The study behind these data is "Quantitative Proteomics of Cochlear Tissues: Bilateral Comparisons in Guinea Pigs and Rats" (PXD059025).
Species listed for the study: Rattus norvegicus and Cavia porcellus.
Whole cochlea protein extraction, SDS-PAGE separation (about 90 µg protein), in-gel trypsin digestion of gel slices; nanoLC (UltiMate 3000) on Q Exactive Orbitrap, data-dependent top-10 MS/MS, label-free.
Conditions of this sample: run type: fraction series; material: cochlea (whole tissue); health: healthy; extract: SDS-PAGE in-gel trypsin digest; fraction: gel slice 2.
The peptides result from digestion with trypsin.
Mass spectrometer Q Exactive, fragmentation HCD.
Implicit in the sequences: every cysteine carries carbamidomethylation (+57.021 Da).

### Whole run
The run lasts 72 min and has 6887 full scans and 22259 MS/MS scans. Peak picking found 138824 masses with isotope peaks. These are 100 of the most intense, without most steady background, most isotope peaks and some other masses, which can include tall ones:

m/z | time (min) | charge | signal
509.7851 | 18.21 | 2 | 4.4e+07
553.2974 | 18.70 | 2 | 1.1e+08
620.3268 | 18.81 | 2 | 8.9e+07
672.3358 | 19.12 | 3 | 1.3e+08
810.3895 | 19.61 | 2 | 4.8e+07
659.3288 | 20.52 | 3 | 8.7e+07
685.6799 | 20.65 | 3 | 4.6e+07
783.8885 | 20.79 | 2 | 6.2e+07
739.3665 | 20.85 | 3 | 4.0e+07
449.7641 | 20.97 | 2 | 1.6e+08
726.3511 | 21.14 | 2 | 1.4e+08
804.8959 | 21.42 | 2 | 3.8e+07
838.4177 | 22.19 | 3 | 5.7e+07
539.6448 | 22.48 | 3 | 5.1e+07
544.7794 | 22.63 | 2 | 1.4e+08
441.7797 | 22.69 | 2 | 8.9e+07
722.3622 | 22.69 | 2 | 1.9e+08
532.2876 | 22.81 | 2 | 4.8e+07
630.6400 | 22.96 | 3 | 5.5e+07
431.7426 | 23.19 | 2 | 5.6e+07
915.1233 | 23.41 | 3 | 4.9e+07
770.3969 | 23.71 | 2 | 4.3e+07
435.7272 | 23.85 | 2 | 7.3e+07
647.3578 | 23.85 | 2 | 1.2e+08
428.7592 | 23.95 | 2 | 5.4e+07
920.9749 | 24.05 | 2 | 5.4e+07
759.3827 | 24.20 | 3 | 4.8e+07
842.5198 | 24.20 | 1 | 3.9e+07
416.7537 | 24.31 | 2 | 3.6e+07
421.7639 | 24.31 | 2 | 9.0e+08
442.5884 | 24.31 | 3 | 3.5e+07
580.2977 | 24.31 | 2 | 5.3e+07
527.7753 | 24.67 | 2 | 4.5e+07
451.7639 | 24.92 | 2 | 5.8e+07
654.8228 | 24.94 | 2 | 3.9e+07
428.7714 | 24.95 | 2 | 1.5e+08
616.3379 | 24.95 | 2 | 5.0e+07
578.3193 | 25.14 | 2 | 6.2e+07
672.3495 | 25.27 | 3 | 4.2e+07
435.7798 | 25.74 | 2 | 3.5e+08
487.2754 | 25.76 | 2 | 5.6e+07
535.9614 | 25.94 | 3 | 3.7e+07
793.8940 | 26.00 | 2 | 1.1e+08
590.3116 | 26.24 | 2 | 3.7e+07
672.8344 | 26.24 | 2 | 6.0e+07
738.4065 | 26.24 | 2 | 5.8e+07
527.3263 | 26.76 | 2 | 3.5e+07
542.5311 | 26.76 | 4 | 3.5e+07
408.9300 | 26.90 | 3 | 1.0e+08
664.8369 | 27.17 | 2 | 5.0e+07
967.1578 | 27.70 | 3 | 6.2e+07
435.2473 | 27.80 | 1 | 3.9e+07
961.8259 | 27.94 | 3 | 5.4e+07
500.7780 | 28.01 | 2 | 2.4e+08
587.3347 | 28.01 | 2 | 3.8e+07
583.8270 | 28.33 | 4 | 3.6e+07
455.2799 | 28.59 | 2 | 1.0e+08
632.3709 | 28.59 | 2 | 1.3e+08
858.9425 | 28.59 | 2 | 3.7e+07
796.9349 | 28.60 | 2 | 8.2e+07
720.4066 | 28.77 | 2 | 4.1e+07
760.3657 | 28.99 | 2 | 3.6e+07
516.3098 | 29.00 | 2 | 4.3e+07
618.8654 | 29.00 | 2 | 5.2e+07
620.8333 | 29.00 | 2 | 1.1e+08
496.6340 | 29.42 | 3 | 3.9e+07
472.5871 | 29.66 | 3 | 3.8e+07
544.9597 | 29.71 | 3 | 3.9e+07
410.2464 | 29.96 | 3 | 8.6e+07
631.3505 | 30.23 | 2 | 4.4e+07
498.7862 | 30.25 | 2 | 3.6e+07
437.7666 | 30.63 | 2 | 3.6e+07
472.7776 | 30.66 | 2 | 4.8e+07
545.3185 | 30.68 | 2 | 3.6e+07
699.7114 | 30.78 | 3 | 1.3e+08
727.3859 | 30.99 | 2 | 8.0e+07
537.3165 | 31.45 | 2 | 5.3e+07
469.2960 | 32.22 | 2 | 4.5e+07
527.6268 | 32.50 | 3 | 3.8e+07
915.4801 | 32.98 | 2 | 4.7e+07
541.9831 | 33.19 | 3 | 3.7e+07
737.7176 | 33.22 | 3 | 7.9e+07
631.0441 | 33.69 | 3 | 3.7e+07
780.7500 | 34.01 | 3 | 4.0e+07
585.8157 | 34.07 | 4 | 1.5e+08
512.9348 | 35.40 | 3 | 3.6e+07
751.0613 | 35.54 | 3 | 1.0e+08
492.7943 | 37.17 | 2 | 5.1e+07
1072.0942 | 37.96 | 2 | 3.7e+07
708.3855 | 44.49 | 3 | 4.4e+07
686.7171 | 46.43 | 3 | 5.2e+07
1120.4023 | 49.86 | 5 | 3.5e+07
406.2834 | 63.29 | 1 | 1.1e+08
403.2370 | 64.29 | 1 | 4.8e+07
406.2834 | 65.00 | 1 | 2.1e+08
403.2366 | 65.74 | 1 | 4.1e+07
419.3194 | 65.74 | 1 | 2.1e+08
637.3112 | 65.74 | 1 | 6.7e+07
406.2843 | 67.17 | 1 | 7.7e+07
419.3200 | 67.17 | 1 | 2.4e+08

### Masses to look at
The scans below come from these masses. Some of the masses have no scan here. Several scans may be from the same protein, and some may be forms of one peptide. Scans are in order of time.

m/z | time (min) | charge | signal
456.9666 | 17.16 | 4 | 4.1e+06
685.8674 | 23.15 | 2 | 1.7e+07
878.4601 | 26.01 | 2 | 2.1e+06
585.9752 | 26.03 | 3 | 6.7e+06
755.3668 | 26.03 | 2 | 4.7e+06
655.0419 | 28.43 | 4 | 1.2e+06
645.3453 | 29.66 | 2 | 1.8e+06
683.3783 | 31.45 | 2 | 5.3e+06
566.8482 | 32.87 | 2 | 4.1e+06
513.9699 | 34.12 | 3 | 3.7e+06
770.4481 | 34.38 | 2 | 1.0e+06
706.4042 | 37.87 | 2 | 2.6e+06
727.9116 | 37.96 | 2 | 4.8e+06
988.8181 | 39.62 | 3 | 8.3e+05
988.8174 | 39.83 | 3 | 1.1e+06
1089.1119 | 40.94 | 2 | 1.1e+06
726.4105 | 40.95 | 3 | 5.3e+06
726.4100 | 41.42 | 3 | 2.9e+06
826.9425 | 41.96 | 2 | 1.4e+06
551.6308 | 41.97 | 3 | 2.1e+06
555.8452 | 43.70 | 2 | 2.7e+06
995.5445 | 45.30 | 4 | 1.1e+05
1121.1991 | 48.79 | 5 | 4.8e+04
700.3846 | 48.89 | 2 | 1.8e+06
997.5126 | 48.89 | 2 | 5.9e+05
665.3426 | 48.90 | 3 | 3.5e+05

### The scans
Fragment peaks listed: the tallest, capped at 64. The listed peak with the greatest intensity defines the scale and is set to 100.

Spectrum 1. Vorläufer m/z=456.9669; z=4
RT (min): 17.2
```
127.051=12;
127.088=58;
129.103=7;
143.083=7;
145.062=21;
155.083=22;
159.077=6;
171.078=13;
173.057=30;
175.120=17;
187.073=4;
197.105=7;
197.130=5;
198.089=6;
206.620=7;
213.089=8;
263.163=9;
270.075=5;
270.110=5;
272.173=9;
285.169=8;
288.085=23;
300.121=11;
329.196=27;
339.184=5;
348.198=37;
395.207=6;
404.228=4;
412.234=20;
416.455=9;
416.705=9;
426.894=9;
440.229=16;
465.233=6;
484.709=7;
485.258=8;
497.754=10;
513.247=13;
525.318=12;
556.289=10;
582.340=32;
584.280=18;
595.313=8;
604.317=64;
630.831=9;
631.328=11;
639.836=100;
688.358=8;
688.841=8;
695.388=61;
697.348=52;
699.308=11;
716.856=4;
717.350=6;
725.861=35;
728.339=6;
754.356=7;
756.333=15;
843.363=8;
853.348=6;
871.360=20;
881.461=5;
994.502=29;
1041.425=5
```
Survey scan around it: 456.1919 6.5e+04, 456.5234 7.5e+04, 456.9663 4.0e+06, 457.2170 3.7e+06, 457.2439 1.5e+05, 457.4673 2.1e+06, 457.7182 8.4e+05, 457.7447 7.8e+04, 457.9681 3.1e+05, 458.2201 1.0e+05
Proposed sequence: none found

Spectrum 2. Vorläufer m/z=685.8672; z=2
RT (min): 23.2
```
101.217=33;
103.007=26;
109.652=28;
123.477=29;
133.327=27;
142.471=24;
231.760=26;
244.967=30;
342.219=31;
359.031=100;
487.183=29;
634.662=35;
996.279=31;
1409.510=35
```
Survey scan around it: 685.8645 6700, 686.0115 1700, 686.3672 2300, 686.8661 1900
Proposed sequence: VKNAYGQASSFAK, weak, 60%
Source protein: Myomesin-3 (MYOM3, A0A286XA77, Cavia porcellus), if the peptide is right
Explained peaks:
```
101.217=33 n/a;
103.007=26 n/a;
109.652=28 n/a;
123.477=29 n/a;
133.327=27 n/a;
142.471=24 n/a;
231.760=26 n/a;
244.967=30 n/a;
342.219=31 b3;
359.031=100 n/a;
487.183=29 n/a;
634.662=35 n/a;
996.279=31 n/a;
1409.510=35 n/a
```

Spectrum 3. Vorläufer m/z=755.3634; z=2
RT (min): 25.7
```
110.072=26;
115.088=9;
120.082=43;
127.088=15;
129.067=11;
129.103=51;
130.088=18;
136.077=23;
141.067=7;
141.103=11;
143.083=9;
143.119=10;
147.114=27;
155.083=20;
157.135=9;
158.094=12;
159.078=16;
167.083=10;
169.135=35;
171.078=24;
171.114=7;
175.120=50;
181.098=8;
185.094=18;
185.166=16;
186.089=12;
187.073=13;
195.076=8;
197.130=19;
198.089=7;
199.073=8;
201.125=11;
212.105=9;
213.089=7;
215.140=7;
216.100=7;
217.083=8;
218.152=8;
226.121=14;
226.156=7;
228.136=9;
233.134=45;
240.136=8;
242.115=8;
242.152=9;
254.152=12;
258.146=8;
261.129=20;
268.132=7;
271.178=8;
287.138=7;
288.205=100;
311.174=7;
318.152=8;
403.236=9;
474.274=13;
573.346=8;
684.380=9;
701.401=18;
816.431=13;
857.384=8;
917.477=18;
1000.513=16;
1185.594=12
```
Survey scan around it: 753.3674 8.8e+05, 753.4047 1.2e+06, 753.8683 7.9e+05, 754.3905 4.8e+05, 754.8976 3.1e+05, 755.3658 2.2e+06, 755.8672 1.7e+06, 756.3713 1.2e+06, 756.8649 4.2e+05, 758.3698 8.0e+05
Proposed sequence: M(+15.99)LGQM(+15.99)TDQVADLR, very strong, 99%
Source protein: Vinculin (Vcl, P85972)
Explained peaks:
```
110.072=26 n/a;
115.088=9 n/a;
120.082=43 n/a;
127.088=15 n/a;
129.067=11 n/a;
129.103=51 n/a;
130.088=18 n/a;
136.077=23 n/a;
141.067=7 n/a;
141.103=11 n/a;
143.083=9 n/a;
143.119=10 n/a;
147.114=27 n/a;
155.083=20 n/a;
157.135=9 n/a;
158.094=12 y1-17;
159.078=16 n/a;
167.083=10 n/a;
169.135=35 n/a;
171.078=24 n/a;
171.114=7 n/a;
175.120=50 y1;
181.098=8 n/a;
185.094=18 n/a;
185.166=16 n/a;
186.089=12 n/a;
187.073=13 n/a;
195.076=8 n/a;
197.130=19 b2-64;
198.089=7 n/a;
199.073=8 n/a;
201.125=11 n/a;
212.105=9 n/a;
213.089=7 n/a;
215.140=7 n/a;
216.100=7 n/a;
217.083=8 n/a;
218.152=8 n/a;
226.121=14 n/a;
226.156=7 n/a;
228.136=9 n/a;
233.134=45 a2;
240.136=8 n/a;
242.115=8 n/a;
242.152=9 n/a;
254.152=12 b3-64;
258.146=8 n/a;
261.129=20 b2;
268.132=7 n/a;
271.178=8 y2-17;
287.138=7 n/a;
288.205=100 y2;
311.174=7 n/a;
318.152=8 b3;
403.236=9 y3;
474.274=13 y4;
573.346=8 y5;
684.380=9 y6-17;
701.401=18 y6;
816.431=13 y7;
857.384=8 n/a;
917.477=18 y8;
1000.513=16 y9-64;
1185.594=12 y11-64
```

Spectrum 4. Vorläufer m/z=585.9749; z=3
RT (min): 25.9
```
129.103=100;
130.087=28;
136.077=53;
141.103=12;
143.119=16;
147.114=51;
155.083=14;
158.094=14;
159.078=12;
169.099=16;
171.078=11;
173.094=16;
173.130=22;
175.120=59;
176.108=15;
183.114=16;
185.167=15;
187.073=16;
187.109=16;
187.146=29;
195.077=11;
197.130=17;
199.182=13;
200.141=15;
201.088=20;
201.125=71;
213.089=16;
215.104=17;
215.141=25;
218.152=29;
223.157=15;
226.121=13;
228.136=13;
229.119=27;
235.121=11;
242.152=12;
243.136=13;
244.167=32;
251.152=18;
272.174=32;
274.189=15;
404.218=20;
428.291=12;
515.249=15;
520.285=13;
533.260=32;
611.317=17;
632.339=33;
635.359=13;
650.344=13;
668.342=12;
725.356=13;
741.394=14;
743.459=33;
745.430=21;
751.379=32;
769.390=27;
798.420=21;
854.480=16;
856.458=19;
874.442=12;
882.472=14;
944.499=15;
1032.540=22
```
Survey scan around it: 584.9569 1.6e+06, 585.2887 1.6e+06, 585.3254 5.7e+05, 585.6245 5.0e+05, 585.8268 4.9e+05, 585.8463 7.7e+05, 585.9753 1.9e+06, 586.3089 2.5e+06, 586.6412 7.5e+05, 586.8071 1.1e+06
Proposed sequence: ELRPDGTLNQVEGEAK, very strong, 99%
Source protein: Apolipoprotein D (Apod, P23593)
Explained peaks:
```
129.103=100 y1-18;
130.087=28 y1-17;
136.077=53 n/a;
141.103=12 n/a;
143.119=16 n/a;
147.114=51 y1;
155.083=14 n/a;
158.094=14 n/a;
159.078=12 n/a;
169.099=16 n/a;
171.078=11 n/a;
173.094=16 n/a;
173.130=22 n/a;
175.120=59 n/a;
176.108=15 n/a;
183.114=16 n/a;
185.167=15 n/a;
187.073=16 n/a;
187.109=16 n/a;
187.146=29 n/a;
195.077=11 n/a;
197.130=17 n/a;
199.182=13 n/a;
200.141=15 y2-18;
201.088=20 n/a;
201.125=71 y2-17;
213.089=16 n/a;
215.104=17 n/a;
215.141=25 a2;
218.152=29 y2;
223.157=15 n/a;
226.121=13 n/a;
228.136=13 n/a;
229.119=27 n/a;
235.121=11 n/a;
242.152=12 n/a;
243.136=13 b2;
244.167=32 n/a;
251.152=18 n/a;
272.174=32 n/a;
274.189=15 n/a;
404.218=20 y4;
428.291=12 n/a;
515.249=15 y5-18;
520.285=13 n/a;
533.260=32 y5;
611.317=17 b5;
632.339=33 n/a;
635.359=13 n/a;
650.344=13 n/a;
668.342=12 b6;
725.356=13 n/a;
741.394=14 a7;
743.459=33 n/a;
745.430=21 n/a;
751.379=32 b7-18;
769.390=27 b7;
798.420=21 n/a;
854.480=16 a8;
856.458=19 n/a;
874.442=12 y8;
882.472=14 b8;
944.499=15 n/a;
1032.540=22 n/a
```

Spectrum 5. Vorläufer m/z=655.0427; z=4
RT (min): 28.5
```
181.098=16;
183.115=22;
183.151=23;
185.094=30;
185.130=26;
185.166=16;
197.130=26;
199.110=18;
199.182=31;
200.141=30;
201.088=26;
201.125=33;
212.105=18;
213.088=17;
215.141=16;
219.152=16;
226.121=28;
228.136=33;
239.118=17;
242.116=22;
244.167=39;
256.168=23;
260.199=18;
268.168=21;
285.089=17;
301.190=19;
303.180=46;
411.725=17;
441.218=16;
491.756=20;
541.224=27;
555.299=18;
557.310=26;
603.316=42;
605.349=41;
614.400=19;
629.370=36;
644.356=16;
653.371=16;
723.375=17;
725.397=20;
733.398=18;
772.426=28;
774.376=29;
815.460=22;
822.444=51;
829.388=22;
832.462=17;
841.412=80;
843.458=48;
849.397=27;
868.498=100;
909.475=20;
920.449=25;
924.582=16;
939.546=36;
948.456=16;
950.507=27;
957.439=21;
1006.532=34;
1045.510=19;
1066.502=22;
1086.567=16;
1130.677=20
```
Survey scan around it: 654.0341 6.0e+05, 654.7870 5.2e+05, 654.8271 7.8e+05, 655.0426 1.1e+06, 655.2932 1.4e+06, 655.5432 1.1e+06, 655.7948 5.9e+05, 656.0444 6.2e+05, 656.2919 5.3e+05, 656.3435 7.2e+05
Proposed sequence: no confident match

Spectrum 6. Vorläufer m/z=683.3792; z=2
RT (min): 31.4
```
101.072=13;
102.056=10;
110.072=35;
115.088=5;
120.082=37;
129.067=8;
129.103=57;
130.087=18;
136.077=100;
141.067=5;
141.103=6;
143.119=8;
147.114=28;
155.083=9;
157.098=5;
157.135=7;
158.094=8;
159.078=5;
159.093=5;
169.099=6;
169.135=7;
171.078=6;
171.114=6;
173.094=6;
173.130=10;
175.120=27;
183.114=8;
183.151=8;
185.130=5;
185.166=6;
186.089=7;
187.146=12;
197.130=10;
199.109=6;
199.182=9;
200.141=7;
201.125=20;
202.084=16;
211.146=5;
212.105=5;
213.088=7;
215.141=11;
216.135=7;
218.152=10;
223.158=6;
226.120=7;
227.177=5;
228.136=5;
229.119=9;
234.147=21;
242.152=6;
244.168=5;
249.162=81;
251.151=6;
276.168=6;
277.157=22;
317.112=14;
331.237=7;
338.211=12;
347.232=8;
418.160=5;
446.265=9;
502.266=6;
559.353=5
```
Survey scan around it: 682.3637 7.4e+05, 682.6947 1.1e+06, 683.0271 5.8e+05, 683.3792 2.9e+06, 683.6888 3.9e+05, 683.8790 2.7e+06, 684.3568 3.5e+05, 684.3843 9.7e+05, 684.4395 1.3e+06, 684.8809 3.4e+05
Proposed sequence: YILTSNDIDIAK, very strong, 99%
Source protein: Apolipoprotein D (Apod, P23593)
Explained peaks:
```
101.072=13 n/a;
102.056=10 n/a;
110.072=35 n/a;
115.088=5 n/a;
120.082=37 n/a;
129.067=8 n/a;
129.103=57 y1-18;
130.087=18 y1-17;
136.077=100 imm(Y);
141.067=5 n/a;
141.103=6 n/a;
143.119=8 n/a;
147.114=28 y1;
155.083=9 n/a;
157.098=5 n/a;
157.135=7 n/a;
158.094=8 n/a;
159.078=5 n/a;
159.093=5 n/a;
169.099=6 n/a;
169.135=7 n/a;
171.078=6 n/a;
171.114=6 n/a;
173.094=6 n/a;
173.130=10 n/a;
175.120=27 n/a;
183.114=8 n/a;
183.151=8 n/a;
185.130=5 n/a;
185.166=6 n/a;
186.089=7 n/a;
187.146=12 n/a;
197.130=10 n/a;
199.109=6 n/a;
199.182=9 n/a;
200.141=7 y2-18;
201.125=20 y2-17;
202.084=16 n/a;
211.146=5 n/a;
212.105=5 n/a;
213.088=7 n/a;
215.141=11 n/a;
216.135=7 n/a;
218.152=10 y2;
223.158=6 n/a;
226.120=7 n/a;
227.177=5 n/a;
228.136=5 n/a;
229.119=9 n/a;
234.147=21 n/a;
242.152=6 n/a;
244.168=5 n/a;
249.162=81 a2;
251.151=6 n/a;
276.168=6 n/a;
277.157=22 b2;
317.112=14 internal SND;
331.237=7 y3;
338.211=12 n/a;
347.232=8 n/a;
418.160=5 internal TSND;
446.265=9 y4;
502.266=6 n/a;
559.353=5 y5
```

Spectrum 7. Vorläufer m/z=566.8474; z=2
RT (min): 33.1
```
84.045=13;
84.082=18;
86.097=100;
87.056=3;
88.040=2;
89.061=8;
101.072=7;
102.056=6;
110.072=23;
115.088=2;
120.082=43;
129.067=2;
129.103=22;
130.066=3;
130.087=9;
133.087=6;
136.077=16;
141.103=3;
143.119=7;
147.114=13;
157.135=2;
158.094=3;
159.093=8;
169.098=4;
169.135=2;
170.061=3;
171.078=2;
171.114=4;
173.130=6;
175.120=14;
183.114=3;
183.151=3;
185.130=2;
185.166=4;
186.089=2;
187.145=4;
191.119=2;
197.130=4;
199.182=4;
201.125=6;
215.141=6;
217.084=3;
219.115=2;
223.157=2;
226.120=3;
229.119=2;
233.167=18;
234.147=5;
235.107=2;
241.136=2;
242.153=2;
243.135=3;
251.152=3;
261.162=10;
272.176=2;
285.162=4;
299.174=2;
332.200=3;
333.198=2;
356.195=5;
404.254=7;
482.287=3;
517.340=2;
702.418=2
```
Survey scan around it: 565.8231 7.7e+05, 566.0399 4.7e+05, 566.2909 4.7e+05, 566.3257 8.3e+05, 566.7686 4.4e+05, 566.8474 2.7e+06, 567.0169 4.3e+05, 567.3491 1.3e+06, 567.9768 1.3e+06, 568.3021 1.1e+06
Proposed sequence: IFAVNAIGISK, moderate, 80%
Explained peaks:
```
84.045=13 n/a;
84.082=18 imm(K-17);
86.097=100 imm(L/I);
87.056=3 imm(N);
88.040=2 n/a;
89.061=8 n/a;
101.072=7 n/a;
102.056=6 n/a;
110.072=23 n/a;
115.088=2 n/a;
120.082=43 imm(F);
129.067=2 n/a;
129.103=22 y1-18;
130.066=3 n/a;
130.087=9 y1-17;
133.087=6 n/a;
136.077=16 n/a;
141.103=3 n/a;
143.119=7 internal AV-28;
147.114=13 y1;
157.135=2 internal AI-28;
158.094=3 internal NA-28;
159.093=8 n/a;
169.098=4 n/a;
169.135=2 n/a;
170.061=3 n/a;
171.078=2 n/a;
171.114=4 internal AV;
173.130=6 internal IS-28;
175.120=14 n/a;
183.114=3 internal IS-18;
183.151=3 n/a;
185.130=2 internal AI;
185.166=4 n/a;
186.089=2 internal NA;
187.145=4 n/a;
191.119=2 internal FA-28;
197.130=4 n/a;
199.182=4 n/a;
201.125=6 internal IS;
215.141=6 n/a;
217.084=3 n/a;
219.115=2 internal FA;
223.157=2 n/a;
226.120=3 n/a;
229.119=2 n/a;
233.167=18 a2;
234.147=5 y2;
235.107=2 n/a;
241.136=2 n/a;
242.153=2 internal AIG;
243.135=3 n/a;
251.152=3 n/a;
261.162=10 b2;
272.176=2 n/a;
285.162=4 n/a;
299.174=2 internal NAI;
332.200=3 b3;
333.198=2 n/a;
356.195=5 internal AVNA;
404.254=7 y4;
482.287=3 n/a;
517.340=2 y5;
702.418=2 y7
```

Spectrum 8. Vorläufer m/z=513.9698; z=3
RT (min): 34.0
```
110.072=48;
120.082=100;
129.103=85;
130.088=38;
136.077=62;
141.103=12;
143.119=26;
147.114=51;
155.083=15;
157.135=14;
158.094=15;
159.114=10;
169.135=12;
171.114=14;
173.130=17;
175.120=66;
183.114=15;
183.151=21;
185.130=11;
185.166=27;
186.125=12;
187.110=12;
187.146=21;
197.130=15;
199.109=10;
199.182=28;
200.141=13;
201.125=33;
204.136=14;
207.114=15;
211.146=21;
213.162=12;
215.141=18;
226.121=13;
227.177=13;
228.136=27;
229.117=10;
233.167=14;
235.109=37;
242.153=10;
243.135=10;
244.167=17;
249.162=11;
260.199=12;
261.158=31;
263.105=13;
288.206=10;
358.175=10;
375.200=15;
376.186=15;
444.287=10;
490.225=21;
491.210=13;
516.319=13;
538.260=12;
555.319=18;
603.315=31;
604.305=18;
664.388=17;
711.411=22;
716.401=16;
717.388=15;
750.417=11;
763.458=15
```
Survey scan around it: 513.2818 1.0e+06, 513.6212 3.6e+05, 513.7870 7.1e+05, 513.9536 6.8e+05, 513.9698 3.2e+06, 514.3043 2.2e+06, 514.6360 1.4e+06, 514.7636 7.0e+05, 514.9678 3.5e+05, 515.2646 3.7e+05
Proposed sequence: KSEPLVGIILDNGGK, very strong, 99%
Source protein: Collagen alpha-1(XIV) chain (Col14a1, A6HRH1)
Explained peaks:
```
110.072=48 n/a;
120.082=100 n/a;
129.103=85 y1-18;
130.088=38 y1-17;
136.077=62 n/a;
141.103=12 n/a;
143.119=26 n/a;
147.114=51 y1;
155.083=15 n/a;
157.135=14 n/a;
158.094=15 n/a;
159.114=10 n/a;
169.135=12 n/a;
171.114=14 n/a;
173.130=17 n/a;
175.120=66 n/a;
183.114=15 n/a;
183.151=21 n/a;
185.130=11 n/a;
185.166=27 n/a;
186.125=12 y2-18;
187.110=12 y2-17;
187.146=21 n/a;
197.130=15 n/a;
199.109=10 b2-17;
199.182=28 n/a;
200.141=13 n/a;
201.125=33 n/a;
204.136=14 y2;
207.114=15 n/a;
211.146=21 n/a;
213.162=12 n/a;
215.141=18 n/a;
226.121=13 n/a;
227.177=13 n/a;
228.136=27 n/a;
229.117=10 n/a;
233.167=14 n/a;
235.109=37 n/a;
242.153=10 n/a;
243.135=10 n/a;
244.167=17 n/a;
249.162=11 n/a;
260.199=12 n/a;
261.158=31 y3;
263.105=13 n/a;
288.206=10 n/a;
358.175=10 y4-17;
375.200=15 y4;
376.186=15 n/a;
444.287=10 n/a;
490.225=21 y5;
491.210=13 n/a;
516.319=13 n/a;
538.260=12 n/a;
555.319=18 b5;
603.315=31 y6;
604.305=18 n/a;
664.388=17 n/a;
711.411=22 b7;
716.401=16 y7;
717.388=15 n/a;
750.417=11 n/a;
763.458=15 n/a
```

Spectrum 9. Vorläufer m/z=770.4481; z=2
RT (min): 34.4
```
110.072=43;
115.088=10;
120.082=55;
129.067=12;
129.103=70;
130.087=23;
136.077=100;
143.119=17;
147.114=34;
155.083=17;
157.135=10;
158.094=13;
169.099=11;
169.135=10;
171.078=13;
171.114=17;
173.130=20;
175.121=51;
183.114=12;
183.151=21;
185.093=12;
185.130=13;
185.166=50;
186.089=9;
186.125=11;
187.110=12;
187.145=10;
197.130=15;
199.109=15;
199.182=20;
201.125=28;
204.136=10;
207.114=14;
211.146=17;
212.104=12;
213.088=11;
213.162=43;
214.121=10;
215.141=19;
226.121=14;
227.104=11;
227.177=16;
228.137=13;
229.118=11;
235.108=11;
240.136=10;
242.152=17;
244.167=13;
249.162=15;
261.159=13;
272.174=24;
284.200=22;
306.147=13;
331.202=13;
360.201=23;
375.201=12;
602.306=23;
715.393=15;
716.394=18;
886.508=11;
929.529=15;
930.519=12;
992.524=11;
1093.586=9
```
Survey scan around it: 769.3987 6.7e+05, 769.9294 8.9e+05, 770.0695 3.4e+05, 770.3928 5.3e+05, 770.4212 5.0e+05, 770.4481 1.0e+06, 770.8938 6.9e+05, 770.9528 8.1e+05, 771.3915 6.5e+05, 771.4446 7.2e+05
The same neutral mass as scan 8, in a different charge state and at about the same time. The peaks in common include that scan's y1, y2, y3, y4 and y7.
Proposed sequence: KSEPLVGIILDNGGK, strong, 90%
Source protein: Collagen alpha-1(XIV) chain (Col14a1, A6HRH1)
Explained peaks:
```
110.072=43 n/a;
115.088=10 n/a;
120.082=55 n/a;
129.067=12 n/a;
129.103=70 y1-18;
130.087=23 y1-17;
136.077=100 n/a;
143.119=17 n/a;
147.114=34 y1;
155.083=17 n/a;
157.135=10 n/a;
158.094=13 n/a;
169.099=11 n/a;
169.135=10 n/a;
171.078=13 n/a;
171.114=17 n/a;
173.130=20 n/a;
175.121=51 n/a;
183.114=12 n/a;
183.151=21 n/a;
185.093=12 n/a;
185.130=13 n/a;
185.166=50 n/a;
186.089=9 n/a;
186.125=11 y2-18;
187.110=12 y2-17;
187.145=10 n/a;
197.130=15 n/a;
199.109=15 b2-17;
199.182=20 n/a;
201.125=28 n/a;
204.136=10 y2;
207.114=14 n/a;
211.146=17 n/a;
212.104=12 n/a;
213.088=11 n/a;
213.162=43 n/a;
214.121=10 n/a;
215.141=19 n/a;
226.121=14 n/a;
227.104=11 n/a;
227.177=16 n/a;
228.137=13 n/a;
229.118=11 n/a;
235.108=11 n/a;
240.136=10 n/a;
242.152=17 n/a;
244.167=13 n/a;
249.162=15 n/a;
261.159=13 y3;
272.174=24 n/a;
284.200=22 n/a;
306.147=13 n/a;
331.202=13 n/a;
360.201=23 n/a;
375.201=12 y4;
602.306=23 n/a;
715.393=15 n/a;
716.394=18 y7;
886.508=11 y9;
929.529=15 n/a;
930.519=12 n/a;
992.524=11 n/a;
1093.586=9 n/a
```

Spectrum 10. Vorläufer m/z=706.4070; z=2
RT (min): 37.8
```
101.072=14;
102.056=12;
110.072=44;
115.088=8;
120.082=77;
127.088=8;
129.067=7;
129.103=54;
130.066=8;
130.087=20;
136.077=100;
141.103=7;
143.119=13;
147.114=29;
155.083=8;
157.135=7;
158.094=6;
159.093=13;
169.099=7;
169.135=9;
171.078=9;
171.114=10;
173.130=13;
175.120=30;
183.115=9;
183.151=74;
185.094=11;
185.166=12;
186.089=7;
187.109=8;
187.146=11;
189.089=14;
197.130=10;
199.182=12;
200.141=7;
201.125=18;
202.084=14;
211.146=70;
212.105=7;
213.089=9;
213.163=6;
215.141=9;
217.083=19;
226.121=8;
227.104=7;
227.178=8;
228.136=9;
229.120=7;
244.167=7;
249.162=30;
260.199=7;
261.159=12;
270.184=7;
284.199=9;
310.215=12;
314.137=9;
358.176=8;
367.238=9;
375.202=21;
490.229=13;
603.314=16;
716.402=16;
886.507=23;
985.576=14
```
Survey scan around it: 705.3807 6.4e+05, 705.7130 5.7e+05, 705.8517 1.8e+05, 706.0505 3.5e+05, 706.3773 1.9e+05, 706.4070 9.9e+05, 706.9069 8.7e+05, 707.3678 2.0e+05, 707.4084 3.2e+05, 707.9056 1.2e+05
Compared with scan 9, this peptide measures about 128.08 Da lighter. Recurring here: that scan's y1, y3, y4, y7 and y9.
Proposed sequence: SEPLVGIILDNGGK, very strong, 99%
Source protein: Collagen alpha-1(XIV) chain (Col14a1, A6HRH1)
Explained peaks:
```
101.072=14 n/a;
102.056=12 imm(E);
110.072=44 n/a;
115.088=8 n/a;
120.082=77 n/a;
127.088=8 n/a;
129.067=7 n/a;
129.103=54 y1-18;
130.066=8 n/a;
130.087=20 y1-17;
136.077=100 n/a;
141.103=7 n/a;
143.119=13 n/a;
147.114=29 y1;
155.083=8 n/a;
157.135=7 n/a;
158.094=6 n/a;
159.093=13 n/a;
169.099=7 n/a;
169.135=9 n/a;
171.078=9 n/a;
171.114=10 n/a;
173.130=13 n/a;
175.120=30 n/a;
183.115=9 n/a;
183.151=74 n/a;
185.094=11 n/a;
185.166=12 n/a;
186.089=7 n/a;
187.109=8 y2-17;
187.146=11 n/a;
189.089=14 a2;
197.130=10 n/a;
199.182=12 n/a;
200.141=7 n/a;
201.125=18 n/a;
202.084=14 n/a;
211.146=70 n/a;
212.105=7 n/a;
213.089=9 n/a;
213.163=6 n/a;
215.141=9 n/a;
217.083=19 b2;
226.121=8 n/a;
227.104=7 n/a;
227.178=8 n/a;
228.136=9 n/a;
229.120=7 n/a;
244.167=7 n/a;
249.162=30 n/a;
260.199=7 n/a;
261.159=12 y3;
270.184=7 internal LVG;
284.199=9 internal GII;
310.215=12 internal PLV;
314.137=9 b3;
358.176=8 y4-17;
367.238=9 internal PLVG;
375.202=21 y4;
490.229=13 y5;
603.314=16 y6;
716.402=16 y7;
886.507=23 y9;
985.576=14 y10
```

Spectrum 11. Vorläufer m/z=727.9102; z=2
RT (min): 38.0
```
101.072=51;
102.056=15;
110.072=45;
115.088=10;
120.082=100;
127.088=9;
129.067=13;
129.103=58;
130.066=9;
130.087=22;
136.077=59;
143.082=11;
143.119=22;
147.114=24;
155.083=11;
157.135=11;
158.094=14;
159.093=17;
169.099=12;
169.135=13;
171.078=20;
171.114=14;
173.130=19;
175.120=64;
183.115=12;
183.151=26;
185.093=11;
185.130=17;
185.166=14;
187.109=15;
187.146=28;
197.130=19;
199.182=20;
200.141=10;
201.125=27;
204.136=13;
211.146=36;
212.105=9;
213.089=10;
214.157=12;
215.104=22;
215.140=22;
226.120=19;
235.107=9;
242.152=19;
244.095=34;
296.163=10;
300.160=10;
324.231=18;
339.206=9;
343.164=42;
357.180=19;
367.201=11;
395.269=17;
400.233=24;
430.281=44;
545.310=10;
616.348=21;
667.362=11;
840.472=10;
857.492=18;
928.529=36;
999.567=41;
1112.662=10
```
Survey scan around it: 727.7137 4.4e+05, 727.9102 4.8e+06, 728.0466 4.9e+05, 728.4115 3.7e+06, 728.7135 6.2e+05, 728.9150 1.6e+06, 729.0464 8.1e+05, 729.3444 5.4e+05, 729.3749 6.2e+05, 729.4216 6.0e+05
Proposed sequence: VDQLAAQLADLAAR, very strong, 99%
Source protein: Vinculin (Vcl, P85972)
Explained peaks:
```
101.072=51 imm(Q);
102.056=15 n/a;
110.072=45 n/a;
115.088=10 n/a;
120.082=100 n/a;
127.088=9 n/a;
129.067=13 n/a;
129.103=58 n/a;
130.066=9 n/a;
130.087=22 n/a;
136.077=59 n/a;
143.082=11 n/a;
143.119=22 n/a;
147.114=24 n/a;
155.083=11 n/a;
157.135=11 n/a;
158.094=14 y1-17;
159.093=17 n/a;
169.099=12 n/a;
169.135=13 n/a;
171.078=20 n/a;
171.114=14 n/a;
173.130=19 n/a;
175.120=64 y1;
183.115=12 n/a;
183.151=26 n/a;
185.093=11 n/a;
185.130=17 n/a;
185.166=14 n/a;
187.109=15 a2;
187.146=28 n/a;
197.130=19 n/a;
199.182=20 n/a;
200.141=10 n/a;
201.125=27 n/a;
204.136=13 n/a;
211.146=36 n/a;
212.105=9 n/a;
213.089=10 n/a;
214.157=12 n/a;
215.104=22 b2;
215.140=22 n/a;
226.120=19 n/a;
235.107=9 n/a;
242.152=19 n/a;
244.095=34 n/a;
296.163=10 n/a;
300.160=10 internal LAD;
324.231=18 n/a;
339.206=9 n/a;
343.164=42 b3;
357.180=19 internal DQL;
367.201=11 n/a;
395.269=17 n/a;
400.233=24 n/a;
430.281=44 y4;
545.310=10 y5;
616.348=21 y6;
667.362=11 n/a;
840.472=10 y8-17;
857.492=18 y8;
928.529=36 y9;
999.567=41 y10;
1112.662=10 y11
```

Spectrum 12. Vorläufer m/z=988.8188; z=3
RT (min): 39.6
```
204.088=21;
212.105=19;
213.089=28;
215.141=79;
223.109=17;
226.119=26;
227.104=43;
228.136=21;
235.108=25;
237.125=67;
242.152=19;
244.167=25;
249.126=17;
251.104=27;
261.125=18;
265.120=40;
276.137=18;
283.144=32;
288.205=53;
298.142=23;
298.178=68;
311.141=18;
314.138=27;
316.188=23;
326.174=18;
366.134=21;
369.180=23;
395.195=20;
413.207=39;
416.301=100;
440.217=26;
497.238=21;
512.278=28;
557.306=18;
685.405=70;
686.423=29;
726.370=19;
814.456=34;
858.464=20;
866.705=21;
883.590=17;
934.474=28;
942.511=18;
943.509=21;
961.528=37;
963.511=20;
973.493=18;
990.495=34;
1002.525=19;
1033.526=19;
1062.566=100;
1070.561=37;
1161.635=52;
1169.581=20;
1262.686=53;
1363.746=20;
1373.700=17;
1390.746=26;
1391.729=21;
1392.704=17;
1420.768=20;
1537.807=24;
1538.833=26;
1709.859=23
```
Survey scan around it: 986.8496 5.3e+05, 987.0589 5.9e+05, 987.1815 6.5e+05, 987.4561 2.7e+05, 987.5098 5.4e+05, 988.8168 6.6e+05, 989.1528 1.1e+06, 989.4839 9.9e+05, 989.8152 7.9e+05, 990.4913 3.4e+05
Proposed sequence: TLTYFSYDYTGDFQTVTFEGPDIRK, very strong, 99%
Source protein: Collagen alpha-1(XIV) chain (Col14a1, A6HRH1)
Explained peaks:
```
204.088=21 n/a;
212.105=19 n/a;
213.089=28 n/a;
215.141=79 b2;
223.109=17 n/a;
226.119=26 n/a;
227.104=43 n/a;
228.136=21 n/a;
235.108=25 n/a;
237.125=67 n/a;
242.152=19 n/a;
244.167=25 n/a;
249.126=17 n/a;
251.104=27 n/a;
261.125=18 n/a;
265.120=40 n/a;
276.137=18 n/a;
283.144=32 n/a;
288.205=53 n/a;
298.142=23 n/a;
298.178=68 b3-18;
311.141=18 n/a;
314.138=27 n/a;
316.188=23 b3;
326.174=18 internal PDI;
366.134=21 internal SYD;
369.180=23 n/a;
395.195=20 n/a;
413.207=39 n/a;
416.301=100 y3;
440.217=26 n/a;
497.238=21 n/a;
512.278=28 n/a;
557.306=18 n/a;
685.405=70 y6;
686.423=29 n/a;
726.370=19 n/a;
814.456=34 y7;
858.464=20 n/a;
866.705=21 n/a;
883.590=17 n/a;
934.474=28 n/a;
942.511=18 n/a;
943.509=21 y8-18;
961.528=37 y8;
963.511=20 n/a;
973.493=18 n/a;
990.495=34 n/a;
1002.525=19 n/a;
1033.526=19 n/a;
1062.566=100 y9;
1070.561=37 n/a;
1161.635=52 y10;
1169.581=20 n/a;
1262.686=53 y11;
1363.746=20 n/a;
1373.700=17 n/a;
1390.746=26 y12;
1391.729=21 n/a;
1392.704=17 n/a;
1420.768=20 n/a;
1537.807=24 y13;
1538.833=26 n/a;
1709.859=23 y15
```

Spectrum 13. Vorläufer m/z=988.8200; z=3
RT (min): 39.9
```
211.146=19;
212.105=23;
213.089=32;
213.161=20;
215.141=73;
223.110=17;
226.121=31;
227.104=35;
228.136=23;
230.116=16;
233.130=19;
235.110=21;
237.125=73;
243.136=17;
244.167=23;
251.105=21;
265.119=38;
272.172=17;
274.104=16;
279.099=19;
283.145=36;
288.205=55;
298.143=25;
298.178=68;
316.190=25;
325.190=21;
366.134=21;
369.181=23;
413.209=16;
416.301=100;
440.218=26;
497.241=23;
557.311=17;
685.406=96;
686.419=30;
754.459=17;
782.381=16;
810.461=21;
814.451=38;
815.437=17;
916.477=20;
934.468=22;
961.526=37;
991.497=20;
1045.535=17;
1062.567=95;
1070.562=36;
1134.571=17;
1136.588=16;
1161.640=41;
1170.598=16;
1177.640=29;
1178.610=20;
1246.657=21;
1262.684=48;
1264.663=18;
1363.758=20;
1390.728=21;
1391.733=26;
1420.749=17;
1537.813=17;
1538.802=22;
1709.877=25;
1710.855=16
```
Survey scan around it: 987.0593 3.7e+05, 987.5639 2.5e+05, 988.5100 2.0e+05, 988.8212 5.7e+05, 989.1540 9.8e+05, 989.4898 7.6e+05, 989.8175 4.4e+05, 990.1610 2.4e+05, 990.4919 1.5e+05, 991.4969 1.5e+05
Same precursor as scan 12 and at about the same time. Shared peaks include that scan's y6, y7, y8, y9, y10, y11, y13 and y15.
Proposed sequence: TLTYFSYDYTGDFQTVTFEGPDIRK, very strong, 99%
Source protein: Collagen alpha-1(XIV) chain (Col14a1, A6HRH1)
Explained peaks:
```
211.146=19 n/a;
212.105=23 n/a;
213.089=32 n/a;
213.161=20 n/a;
215.141=73 b2;
223.110=17 n/a;
226.121=31 n/a;
227.104=35 n/a;
228.136=23 n/a;
230.116=16 n/a;
233.130=19 n/a;
235.110=21 n/a;
237.125=73 n/a;
243.136=17 n/a;
244.167=23 n/a;
251.105=21 n/a;
265.119=38 n/a;
272.172=17 n/a;
274.104=16 internal TGD;
279.099=19 n/a;
283.145=36 n/a;
288.205=55 n/a;
298.143=25 n/a;
298.178=68 b3-18;
316.190=25 b3;
325.190=21 n/a;
366.134=21 internal SYD;
369.181=23 n/a;
413.209=16 n/a;
416.301=100 y3;
440.218=26 n/a;
497.241=23 n/a;
557.311=17 n/a;
685.406=96 y6;
686.419=30 n/a;
754.459=17 n/a;
782.381=16 n/a;
810.461=21 n/a;
814.451=38 y7;
815.437=17 n/a;
916.477=20 n/a;
934.468=22 n/a;
961.526=37 y8;
991.497=20 n/a;
1045.535=17 y9-17;
1062.567=95 y9;
1070.562=36 n/a;
1134.571=17 n/a;
1136.588=16 n/a;
1161.640=41 y10;
1170.598=16 n/a;
1177.640=29 n/a;
1178.610=20 n/a;
1246.657=21 n/a;
1262.684=48 y11;
1264.663=18 n/a;
1363.758=20 n/a;
1390.728=21 n/a;
1391.733=26 n/a;
1420.749=17 n/a;
1537.813=17 y13;
1538.802=22 n/a;
1709.877=25 y15;
1710.855=16 n/a
```

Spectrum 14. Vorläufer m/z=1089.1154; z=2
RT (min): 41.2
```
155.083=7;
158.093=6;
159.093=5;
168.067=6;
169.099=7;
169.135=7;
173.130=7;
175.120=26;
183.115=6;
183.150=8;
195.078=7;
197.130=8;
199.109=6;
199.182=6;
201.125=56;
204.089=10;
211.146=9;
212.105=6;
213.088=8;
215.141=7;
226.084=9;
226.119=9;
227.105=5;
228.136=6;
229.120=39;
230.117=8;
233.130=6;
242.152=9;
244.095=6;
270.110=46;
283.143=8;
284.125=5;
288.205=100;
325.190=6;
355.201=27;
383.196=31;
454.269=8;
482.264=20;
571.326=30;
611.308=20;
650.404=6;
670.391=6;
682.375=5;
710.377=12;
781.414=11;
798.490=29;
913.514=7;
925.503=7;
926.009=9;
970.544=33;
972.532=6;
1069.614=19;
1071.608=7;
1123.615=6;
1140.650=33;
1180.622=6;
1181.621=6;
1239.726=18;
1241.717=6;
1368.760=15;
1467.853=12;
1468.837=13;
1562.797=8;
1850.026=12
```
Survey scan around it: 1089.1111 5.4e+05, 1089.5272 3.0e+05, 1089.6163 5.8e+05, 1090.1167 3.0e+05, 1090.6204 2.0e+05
Proposed sequence: DIVPGDIVEVAVGDKVPADIR, strong, 85% / DIVPGDIVEVAVGDKVPADLR, very weak, 10%
Source protein: Sarcoplasmic/endoplasmic reticulum calcium ATPase 1 (Atp2a1, Q64578) (or a close relative)
Explained peaks for the first candidate:
```
155.083=7 internal PG;
158.093=6 y1-17;
159.093=5 n/a;
168.067=6 n/a;
169.099=7 internal PA;
169.135=7 internal VP-28;
173.130=7 n/a;
175.120=26 y1;
183.115=6 n/a;
183.150=8 n/a;
195.078=7 n/a;
197.130=8 internal VP;
199.109=6 n/a;
199.182=6 n/a;
201.125=56 a2;
204.089=10 n/a;
211.146=9 n/a;
212.105=6 n/a;
213.088=8 n/a;
215.141=7 n/a;
226.084=9 n/a;
226.119=9 n/a;
227.105=5 n/a;
228.136=6 internal AVG;
229.120=39 b2;
230.117=8 n/a;
233.130=6 n/a;
242.152=9 n/a;
244.095=6 n/a;
270.110=46 internal PGD;
283.143=8 n/a;
284.125=5 internal PAD;
288.205=100 y2;
325.190=6 n/a;
355.201=27 n/a;
383.196=31 internal PGDI;
454.269=8 a5;
482.264=20 b5;
571.326=30 y5;
611.308=20 internal PGDIVE;
650.404=6 n/a;
670.391=6 y6;
682.375=5 n/a;
710.377=12 b7;
781.414=11 n/a;
798.490=29 y7;
913.514=7 y8;
925.503=7 y18^2+;
926.009=9 y18^2+ M+1;
970.544=33 y9;
972.532=6 n/a;
1069.614=19 y10;
1071.608=7 n/a;
1123.615=6 y11-17;
1140.650=33 y11;
1180.622=6 n/a;
1181.621=6 n/a;
1239.726=18 y12;
1241.717=6 n/a;
1368.760=15 y13;
1467.853=12 n/a;
1468.837=13 n/a;
1562.797=8 n/a;
1850.026=12 y18
```

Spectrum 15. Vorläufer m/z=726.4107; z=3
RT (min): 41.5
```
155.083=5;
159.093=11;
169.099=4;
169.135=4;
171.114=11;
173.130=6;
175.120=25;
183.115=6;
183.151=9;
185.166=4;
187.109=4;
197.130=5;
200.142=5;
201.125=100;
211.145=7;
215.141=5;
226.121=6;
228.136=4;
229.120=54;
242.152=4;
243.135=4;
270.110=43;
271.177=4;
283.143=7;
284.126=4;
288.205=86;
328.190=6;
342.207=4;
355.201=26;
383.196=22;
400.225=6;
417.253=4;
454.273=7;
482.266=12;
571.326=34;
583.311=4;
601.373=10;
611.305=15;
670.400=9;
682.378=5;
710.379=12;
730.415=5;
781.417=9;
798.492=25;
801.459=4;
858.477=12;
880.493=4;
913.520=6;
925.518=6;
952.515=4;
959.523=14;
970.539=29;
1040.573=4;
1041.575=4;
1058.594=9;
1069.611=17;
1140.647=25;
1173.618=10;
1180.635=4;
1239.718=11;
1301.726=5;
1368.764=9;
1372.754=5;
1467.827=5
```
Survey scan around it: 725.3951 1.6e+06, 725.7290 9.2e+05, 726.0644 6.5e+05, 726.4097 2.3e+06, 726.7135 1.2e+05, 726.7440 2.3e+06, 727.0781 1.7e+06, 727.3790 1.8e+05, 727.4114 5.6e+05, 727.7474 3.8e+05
Same neutral mass as scan 14, at another charge and at about the same time. Recurring here: scan 14's y7, y8, y9, y10, y11, y12, y13 and y18^2+.
Proposed sequence: DIVPGDIVEVAVGDKVPADIR, strong, 85% / DIVPGDIVEVAVGDKVPADLR, very weak, 10%
Source protein: Sarcoplasmic/endoplasmic reticulum calcium ATPase 1 (Atp2a1, Q64578) (or a close relative)
Explained peaks for the first candidate:
```
155.083=5 internal PG;
159.093=11 n/a;
169.099=4 internal PA;
169.135=4 internal VP-28;
171.114=11 n/a;
173.130=6 n/a;
175.120=25 y1;
183.115=6 n/a;
183.151=9 n/a;
185.166=4 n/a;
187.109=4 n/a;
197.130=5 internal VP;
200.142=5 n/a;
201.125=100 a2;
211.145=7 n/a;
215.141=5 n/a;
226.121=6 n/a;
228.136=4 internal AVG;
229.120=54 b2;
242.152=4 n/a;
243.135=4 n/a;
270.110=43 internal PGD;
271.177=4 y2-17;
283.143=7 n/a;
284.126=4 internal PAD;
288.205=86 y2;
328.190=6 b3;
342.207=4 internal IVE;
355.201=26 n/a;
383.196=22 internal PGDI;
400.225=6 internal VGDK;
417.253=4 n/a;
454.273=7 a5;
482.266=12 b5;
571.326=34 y5;
583.311=4 n/a;
601.373=10 n/a;
611.305=15 internal PGDIVE;
670.400=9 y6;
682.378=5 n/a;
710.379=12 b7;
730.415=5 n/a;
781.417=9 n/a;
798.492=25 y7;
801.459=4 n/a;
858.477=12 n/a;
880.493=4 n/a;
913.520=6 y8;
925.518=6 y18^2+;
952.515=4 n/a;
959.523=14 n/a;
970.539=29 y9;
1040.573=4 n/a;
1041.575=4 n/a;
1058.594=9 n/a;
1069.611=17 y10;
1140.647=25 y11;
1173.618=10 n/a;
1180.635=4 n/a;
1239.718=11 y12;
1301.726=5 n/a;
1368.764=9 y13;
1372.754=5 n/a;
1467.827=5 y14
```
Likely co-fragmented peptide: GLVSSDELAKDVTGAEALLER [z=3] - b2 171.114, y3 417.253, y5 601.373, y6 730.415, y7 801.459, y8 858.477, y9 959.523, y10 1058.594, y11 1173.618, y12 1301.726, y13 1372.754

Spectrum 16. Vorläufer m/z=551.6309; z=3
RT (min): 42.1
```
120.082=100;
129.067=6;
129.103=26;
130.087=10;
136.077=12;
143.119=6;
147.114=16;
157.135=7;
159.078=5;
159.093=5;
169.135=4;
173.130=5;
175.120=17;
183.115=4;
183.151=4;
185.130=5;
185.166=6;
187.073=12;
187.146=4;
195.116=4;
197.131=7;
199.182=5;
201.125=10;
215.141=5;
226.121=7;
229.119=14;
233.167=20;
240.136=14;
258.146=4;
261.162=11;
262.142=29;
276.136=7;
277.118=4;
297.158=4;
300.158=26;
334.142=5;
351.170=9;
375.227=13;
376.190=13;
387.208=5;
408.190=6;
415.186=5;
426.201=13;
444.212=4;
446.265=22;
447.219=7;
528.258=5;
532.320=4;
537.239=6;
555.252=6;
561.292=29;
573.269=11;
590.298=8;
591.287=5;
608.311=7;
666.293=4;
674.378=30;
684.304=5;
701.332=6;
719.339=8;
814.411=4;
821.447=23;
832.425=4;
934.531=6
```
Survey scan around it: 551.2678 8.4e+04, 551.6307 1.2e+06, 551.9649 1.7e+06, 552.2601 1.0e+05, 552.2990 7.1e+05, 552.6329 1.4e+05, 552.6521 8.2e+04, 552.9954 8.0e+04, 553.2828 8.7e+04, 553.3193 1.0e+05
Proposed sequence: EKGEFQLFLDALDK, very strong, 99%
Source protein: Carbonic anhydrase (CA3, A9Z0V9, Cavia porcellus)
Explained peaks:
```
120.082=100 imm(F);
129.067=6 n/a;
129.103=26 y1-18;
130.087=10 y1-17;
136.077=12 n/a;
143.119=6 n/a;
147.114=16 y1;
157.135=7 internal AL-28;
159.078=5 internal GE-28;
159.093=5 n/a;
169.135=4 n/a;
173.130=5 n/a;
175.120=17 n/a;
183.115=4 n/a;
183.151=4 n/a;
185.130=5 internal AL;
185.166=6 n/a;
187.073=12 internal GE;
187.146=4 n/a;
195.116=4 n/a;
197.131=7 n/a;
199.182=5 n/a;
201.125=10 internal LD-28;
215.141=5 n/a;
226.121=7 n/a;
229.119=14 internal LD;
233.167=20 internal LF-28;
240.136=14 b2-18;
258.146=4 b2;
261.162=11 internal LF;
262.142=29 y2;
276.136=7 internal FQ;
277.118=4 internal EF;
297.158=4 b3-18;
300.158=26 internal LDA;
334.142=5 internal GEF;
351.170=9 b6-18^2+;
375.227=13 y3;
376.190=13 internal FLD;
387.208=5 n/a;
408.190=6 n/a;
415.186=5 internal DALD;
426.201=13 b4-18;
444.212=4 b4;
446.265=22 y4;
447.219=7 n/a;
528.258=5 n/a;
532.320=4 n/a;
537.239=6 n/a;
555.252=6 n/a;
561.292=29 y5;
573.269=11 b5-18;
590.298=8 n/a;
591.287=5 b5;
608.311=7 n/a;
666.293=4 n/a;
674.378=30 y6;
684.304=5 n/a;
701.332=6 b6-18;
719.339=8 b6;
814.411=4 b7-18;
821.447=23 y7;
832.425=4 b7;
934.531=6 y8
```

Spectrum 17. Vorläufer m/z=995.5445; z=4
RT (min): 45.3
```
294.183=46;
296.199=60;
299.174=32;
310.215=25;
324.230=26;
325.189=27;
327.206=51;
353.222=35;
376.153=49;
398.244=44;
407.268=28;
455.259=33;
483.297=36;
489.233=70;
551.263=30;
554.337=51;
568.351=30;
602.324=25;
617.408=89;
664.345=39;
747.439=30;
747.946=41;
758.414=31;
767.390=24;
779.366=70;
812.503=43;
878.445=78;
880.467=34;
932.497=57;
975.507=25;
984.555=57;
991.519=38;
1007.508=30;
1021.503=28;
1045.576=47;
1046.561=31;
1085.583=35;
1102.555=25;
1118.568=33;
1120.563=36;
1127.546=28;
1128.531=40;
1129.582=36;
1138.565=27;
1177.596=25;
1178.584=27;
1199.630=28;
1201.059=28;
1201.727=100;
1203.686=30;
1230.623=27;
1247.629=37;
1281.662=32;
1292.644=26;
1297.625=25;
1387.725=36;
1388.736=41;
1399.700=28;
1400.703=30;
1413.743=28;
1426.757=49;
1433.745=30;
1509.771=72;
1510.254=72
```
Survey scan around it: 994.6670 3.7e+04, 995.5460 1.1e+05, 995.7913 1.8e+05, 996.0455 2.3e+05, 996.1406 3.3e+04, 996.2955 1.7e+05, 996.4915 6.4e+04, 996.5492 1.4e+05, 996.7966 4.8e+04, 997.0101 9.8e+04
Proposed sequence: AIAIAAGVPVVPGTNSPINSLHEAHEFSNTYGFPIIFK, weak, 60%
Source protein: Pyruvate carboxylase, mitochondrial (Pc, P52873), if the peptide is right
Explained peaks:
```
294.183=46 y2;
296.199=60 n/a;
299.174=32 n/a;
310.215=25 n/a;
324.230=26 n/a;
325.189=27 n/a;
327.206=51 n/a;
353.222=35 n/a;
376.153=49 n/a;
398.244=44 n/a;
407.268=28 y3;
455.259=33 n/a;
483.297=36 n/a;
489.233=70 n/a;
551.263=30 n/a;
554.337=51 n/a;
568.351=30 b7;
602.324=25 n/a;
617.408=89 y5;
664.345=39 n/a;
747.439=30 y6-17;
747.946=41 n/a;
758.414=31 n/a;
767.390=24 n/a;
779.366=70 n/a;
812.503=43 n/a;
878.445=78 n/a;
880.467=34 n/a;
932.497=57 n/a;
975.507=25 n/a;
984.555=57 y8;
991.519=38 n/a;
1007.508=30 n/a;
1021.503=28 n/a;
1045.576=47 n/a;
1046.561=31 n/a;
1085.583=35 y9;
1102.555=25 n/a;
1118.568=33 n/a;
1120.563=36 n/a;
1127.546=28 n/a;
1128.531=40 n/a;
1129.582=36 n/a;
1138.565=27 n/a;
1177.596=25 n/a;
1178.584=27 n/a;
1199.630=28 y10;
1201.059=28 n/a;
1201.727=100 n/a;
1203.686=30 n/a;
1230.623=27 n/a;
1247.629=37 n/a;
1281.662=32 n/a;
1292.644=26 n/a;
1297.625=25 n/a;
1387.725=36 n/a;
1388.736=41 n/a;
1399.700=28 n/a;
1400.703=30 n/a;
1413.743=28 n/a;
1426.757=49 n/a;
1433.745=30 y12;
1509.771=72 n/a;
1510.254=72 n/a
```

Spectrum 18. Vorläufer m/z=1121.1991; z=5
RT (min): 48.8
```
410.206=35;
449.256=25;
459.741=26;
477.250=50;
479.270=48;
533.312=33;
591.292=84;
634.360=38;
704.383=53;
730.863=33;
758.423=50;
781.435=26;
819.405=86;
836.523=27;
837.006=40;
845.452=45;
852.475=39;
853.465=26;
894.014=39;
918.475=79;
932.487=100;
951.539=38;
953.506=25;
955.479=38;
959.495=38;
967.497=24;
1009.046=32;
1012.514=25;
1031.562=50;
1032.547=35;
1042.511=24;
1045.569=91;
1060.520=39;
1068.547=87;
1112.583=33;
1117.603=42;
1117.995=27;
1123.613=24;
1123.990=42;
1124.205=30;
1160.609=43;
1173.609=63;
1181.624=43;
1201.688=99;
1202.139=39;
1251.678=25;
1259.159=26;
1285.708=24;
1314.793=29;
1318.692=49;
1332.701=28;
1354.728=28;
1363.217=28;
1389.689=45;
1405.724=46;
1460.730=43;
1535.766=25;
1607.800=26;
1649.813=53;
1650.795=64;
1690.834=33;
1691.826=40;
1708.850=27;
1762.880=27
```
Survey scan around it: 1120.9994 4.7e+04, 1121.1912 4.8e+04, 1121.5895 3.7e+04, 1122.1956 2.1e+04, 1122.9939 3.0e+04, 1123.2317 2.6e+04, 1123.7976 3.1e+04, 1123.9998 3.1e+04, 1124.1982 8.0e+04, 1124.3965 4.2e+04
Proposed sequence: none found

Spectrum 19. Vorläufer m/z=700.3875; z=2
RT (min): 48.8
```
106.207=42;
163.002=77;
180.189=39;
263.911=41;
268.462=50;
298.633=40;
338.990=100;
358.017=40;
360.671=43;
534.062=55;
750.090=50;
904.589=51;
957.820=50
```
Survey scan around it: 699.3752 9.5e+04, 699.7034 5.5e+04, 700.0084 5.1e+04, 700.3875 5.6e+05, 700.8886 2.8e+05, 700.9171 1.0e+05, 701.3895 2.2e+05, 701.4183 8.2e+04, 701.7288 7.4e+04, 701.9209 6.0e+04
Proposed sequence: GGM(+15.99)FSRILSLFR, weak, 50%
Source protein: Discs large MAGUK scaffold protein 5 like 9 (Dlg5l3, A0A8I6APA8), if the peptide is right
Explained peaks:
```
106.207=42 n/a;
163.002=77 n/a;
180.189=39 n/a;
263.911=41 n/a;
268.462=50 n/a;
298.633=40 n/a;
338.990=100 n/a;
358.017=40 n/a;
360.671=43 n/a;
534.062=55 n/a;
750.090=50 n/a;
904.589=51 y7;
957.820=50 n/a
```

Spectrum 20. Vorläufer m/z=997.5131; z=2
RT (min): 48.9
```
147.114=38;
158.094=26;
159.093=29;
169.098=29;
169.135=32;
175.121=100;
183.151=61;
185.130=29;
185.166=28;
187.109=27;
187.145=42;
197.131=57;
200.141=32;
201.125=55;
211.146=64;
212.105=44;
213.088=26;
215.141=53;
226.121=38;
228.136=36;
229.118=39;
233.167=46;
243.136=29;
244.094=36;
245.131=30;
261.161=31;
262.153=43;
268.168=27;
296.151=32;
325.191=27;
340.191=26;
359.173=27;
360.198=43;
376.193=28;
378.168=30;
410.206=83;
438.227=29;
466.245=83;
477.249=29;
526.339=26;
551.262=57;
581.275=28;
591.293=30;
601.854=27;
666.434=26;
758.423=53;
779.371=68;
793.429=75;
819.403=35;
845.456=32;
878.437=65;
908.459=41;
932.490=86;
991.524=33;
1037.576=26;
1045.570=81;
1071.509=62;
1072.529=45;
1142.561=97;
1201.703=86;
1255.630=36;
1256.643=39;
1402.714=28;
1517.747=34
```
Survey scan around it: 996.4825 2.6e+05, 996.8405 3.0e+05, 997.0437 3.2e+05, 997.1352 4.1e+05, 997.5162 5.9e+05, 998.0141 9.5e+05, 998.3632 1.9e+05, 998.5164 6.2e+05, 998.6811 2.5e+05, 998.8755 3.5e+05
Proposed sequence: LTYVDFLAYDVLDQYR, very strong, 99%
Source protein: Glutathione S-transferase B (GSTM1, P16413, Cavia porcellus)
Explained peaks:
```
147.114=38 n/a;
158.094=26 y1-17;
159.093=29 n/a;
169.098=29 n/a;
169.135=32 n/a;
175.121=100 y1;
183.151=61 n/a;
185.130=29 n/a;
185.166=28 n/a;
187.109=27 n/a;
187.145=42 a2;
197.131=57 b2-18;
200.141=32 n/a;
201.125=55 n/a;
211.146=64 n/a;
212.105=44 n/a;
213.088=26 n/a;
215.141=53 b2;
226.121=38 n/a;
228.136=36 n/a;
229.118=39 n/a;
233.167=46 n/a;
243.136=29 n/a;
244.094=36 n/a;
245.131=30 n/a;
261.161=31 n/a;
262.153=43 n/a;
268.168=27 n/a;
296.151=32 n/a;
325.191=27 n/a;
340.191=26 n/a;
359.173=27 n/a;
360.198=43 b3-18;
376.193=28 internal DFL;
378.168=30 internal YVD;
410.206=83 n/a;
438.227=29 n/a;
466.245=83 y3;
477.249=29 n/a;
526.339=26 n/a;
551.262=57 n/a;
581.275=28 y4;
591.293=30 n/a;
601.854=27 n/a;
666.434=26 n/a;
758.423=53 n/a;
779.371=68 n/a;
793.429=75 y6;
819.403=35 n/a;
845.456=32 n/a;
878.437=65 n/a;
908.459=41 y7;
932.490=86 n/a;
991.524=33 n/a;
1037.576=26 n/a;
1045.570=81 n/a;
1071.509=62 y8;
1072.529=45 n/a;
1142.561=97 y9;
1201.703=86 n/a;
1255.630=36 y10;
1256.643=39 y10 M+1;
1402.714=28 y11;
1517.747=34 y12
```

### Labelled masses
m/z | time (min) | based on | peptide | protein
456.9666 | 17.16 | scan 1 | not assigned | -
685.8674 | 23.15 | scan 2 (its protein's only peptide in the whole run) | VKNAYGQASSFAK (uncertain) | MYOM3, if the peptide is right (rests on one peptide)
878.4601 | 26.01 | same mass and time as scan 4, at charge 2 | ELRPDGTLNQVEGEAK | Apod
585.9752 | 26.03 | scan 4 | ELRPDGTLNQVEGEAK | Apod
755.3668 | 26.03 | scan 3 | M(+15.99)LGQM(+15.99)TDQVADLR | Vcl
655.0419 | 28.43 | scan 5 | not assigned | -
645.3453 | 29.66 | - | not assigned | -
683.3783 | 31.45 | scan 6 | YILTSNDIDIAK | Apod
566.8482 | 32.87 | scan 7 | IFAVNAIGISK (uncertain) | -
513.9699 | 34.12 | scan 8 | KSEPLVGIILDNGGK | Col14a1
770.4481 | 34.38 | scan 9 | KSEPLVGIILDNGGK | Col14a1
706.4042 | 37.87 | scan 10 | SEPLVGIILDNGGK | Col14a1
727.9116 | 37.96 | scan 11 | VDQLAAQLADLAAR | Vcl
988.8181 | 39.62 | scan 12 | TLTYFSYDYTGDFQTVTFEGPDIRK | Col14a1
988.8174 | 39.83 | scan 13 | TLTYFSYDYTGDFQTVTFEGPDIRK | Col14a1
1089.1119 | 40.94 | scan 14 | DIVPGDIVEVAVGDKVPADIR | Atp2a1 (or a close relative)
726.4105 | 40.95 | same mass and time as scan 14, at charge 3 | DIVPGDIVEVAVGDKVPADIR | Atp2a1 (or a close relative)
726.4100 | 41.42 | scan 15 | DIVPGDIVEVAVGDKVPADIR | Atp2a1 (or a close relative)
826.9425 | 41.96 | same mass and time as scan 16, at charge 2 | EKGEFQLFLDALDK | CA3
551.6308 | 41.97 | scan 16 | EKGEFQLFLDALDK | CA3
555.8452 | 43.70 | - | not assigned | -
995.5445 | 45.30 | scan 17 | AIAIAAGVPVVPGTNSPINSLHEAHEFSNTYGFPIIFK (uncertain) | Pc, if the peptide is right
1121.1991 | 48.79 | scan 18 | not assigned | -
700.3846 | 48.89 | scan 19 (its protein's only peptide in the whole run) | GGM(+15.99)FSRILSLFR (uncertain) | Dlg5l3, if the peptide is right (rests on one peptide)
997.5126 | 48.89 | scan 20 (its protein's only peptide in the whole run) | LTYVDFLAYDVLDQYR | GSTM1 (rests on one peptide)
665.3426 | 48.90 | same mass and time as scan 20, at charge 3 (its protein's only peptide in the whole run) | LTYVDFLAYDVLDQYR | GSTM1 (rests on one peptide)

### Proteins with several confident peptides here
- Scans 3 and 11: 2 peptides of Vinculin (Vcl, P85972). These scans cover residues 327-339 and 548-561 of its 1066 residues.
- Scans 4 and 6: 2 peptides of Apolipoprotein D (Apod, P23593). These scans cover residues 80-95 and 165-176 of its 189 residues.
- Scans 8, 9, 10, 12 and 13: 3 peptides of Collagen alpha-1(XIV) chain (Col14a1, A6HRH1). These scans cover residues 1310-1349 of its 1794 residues.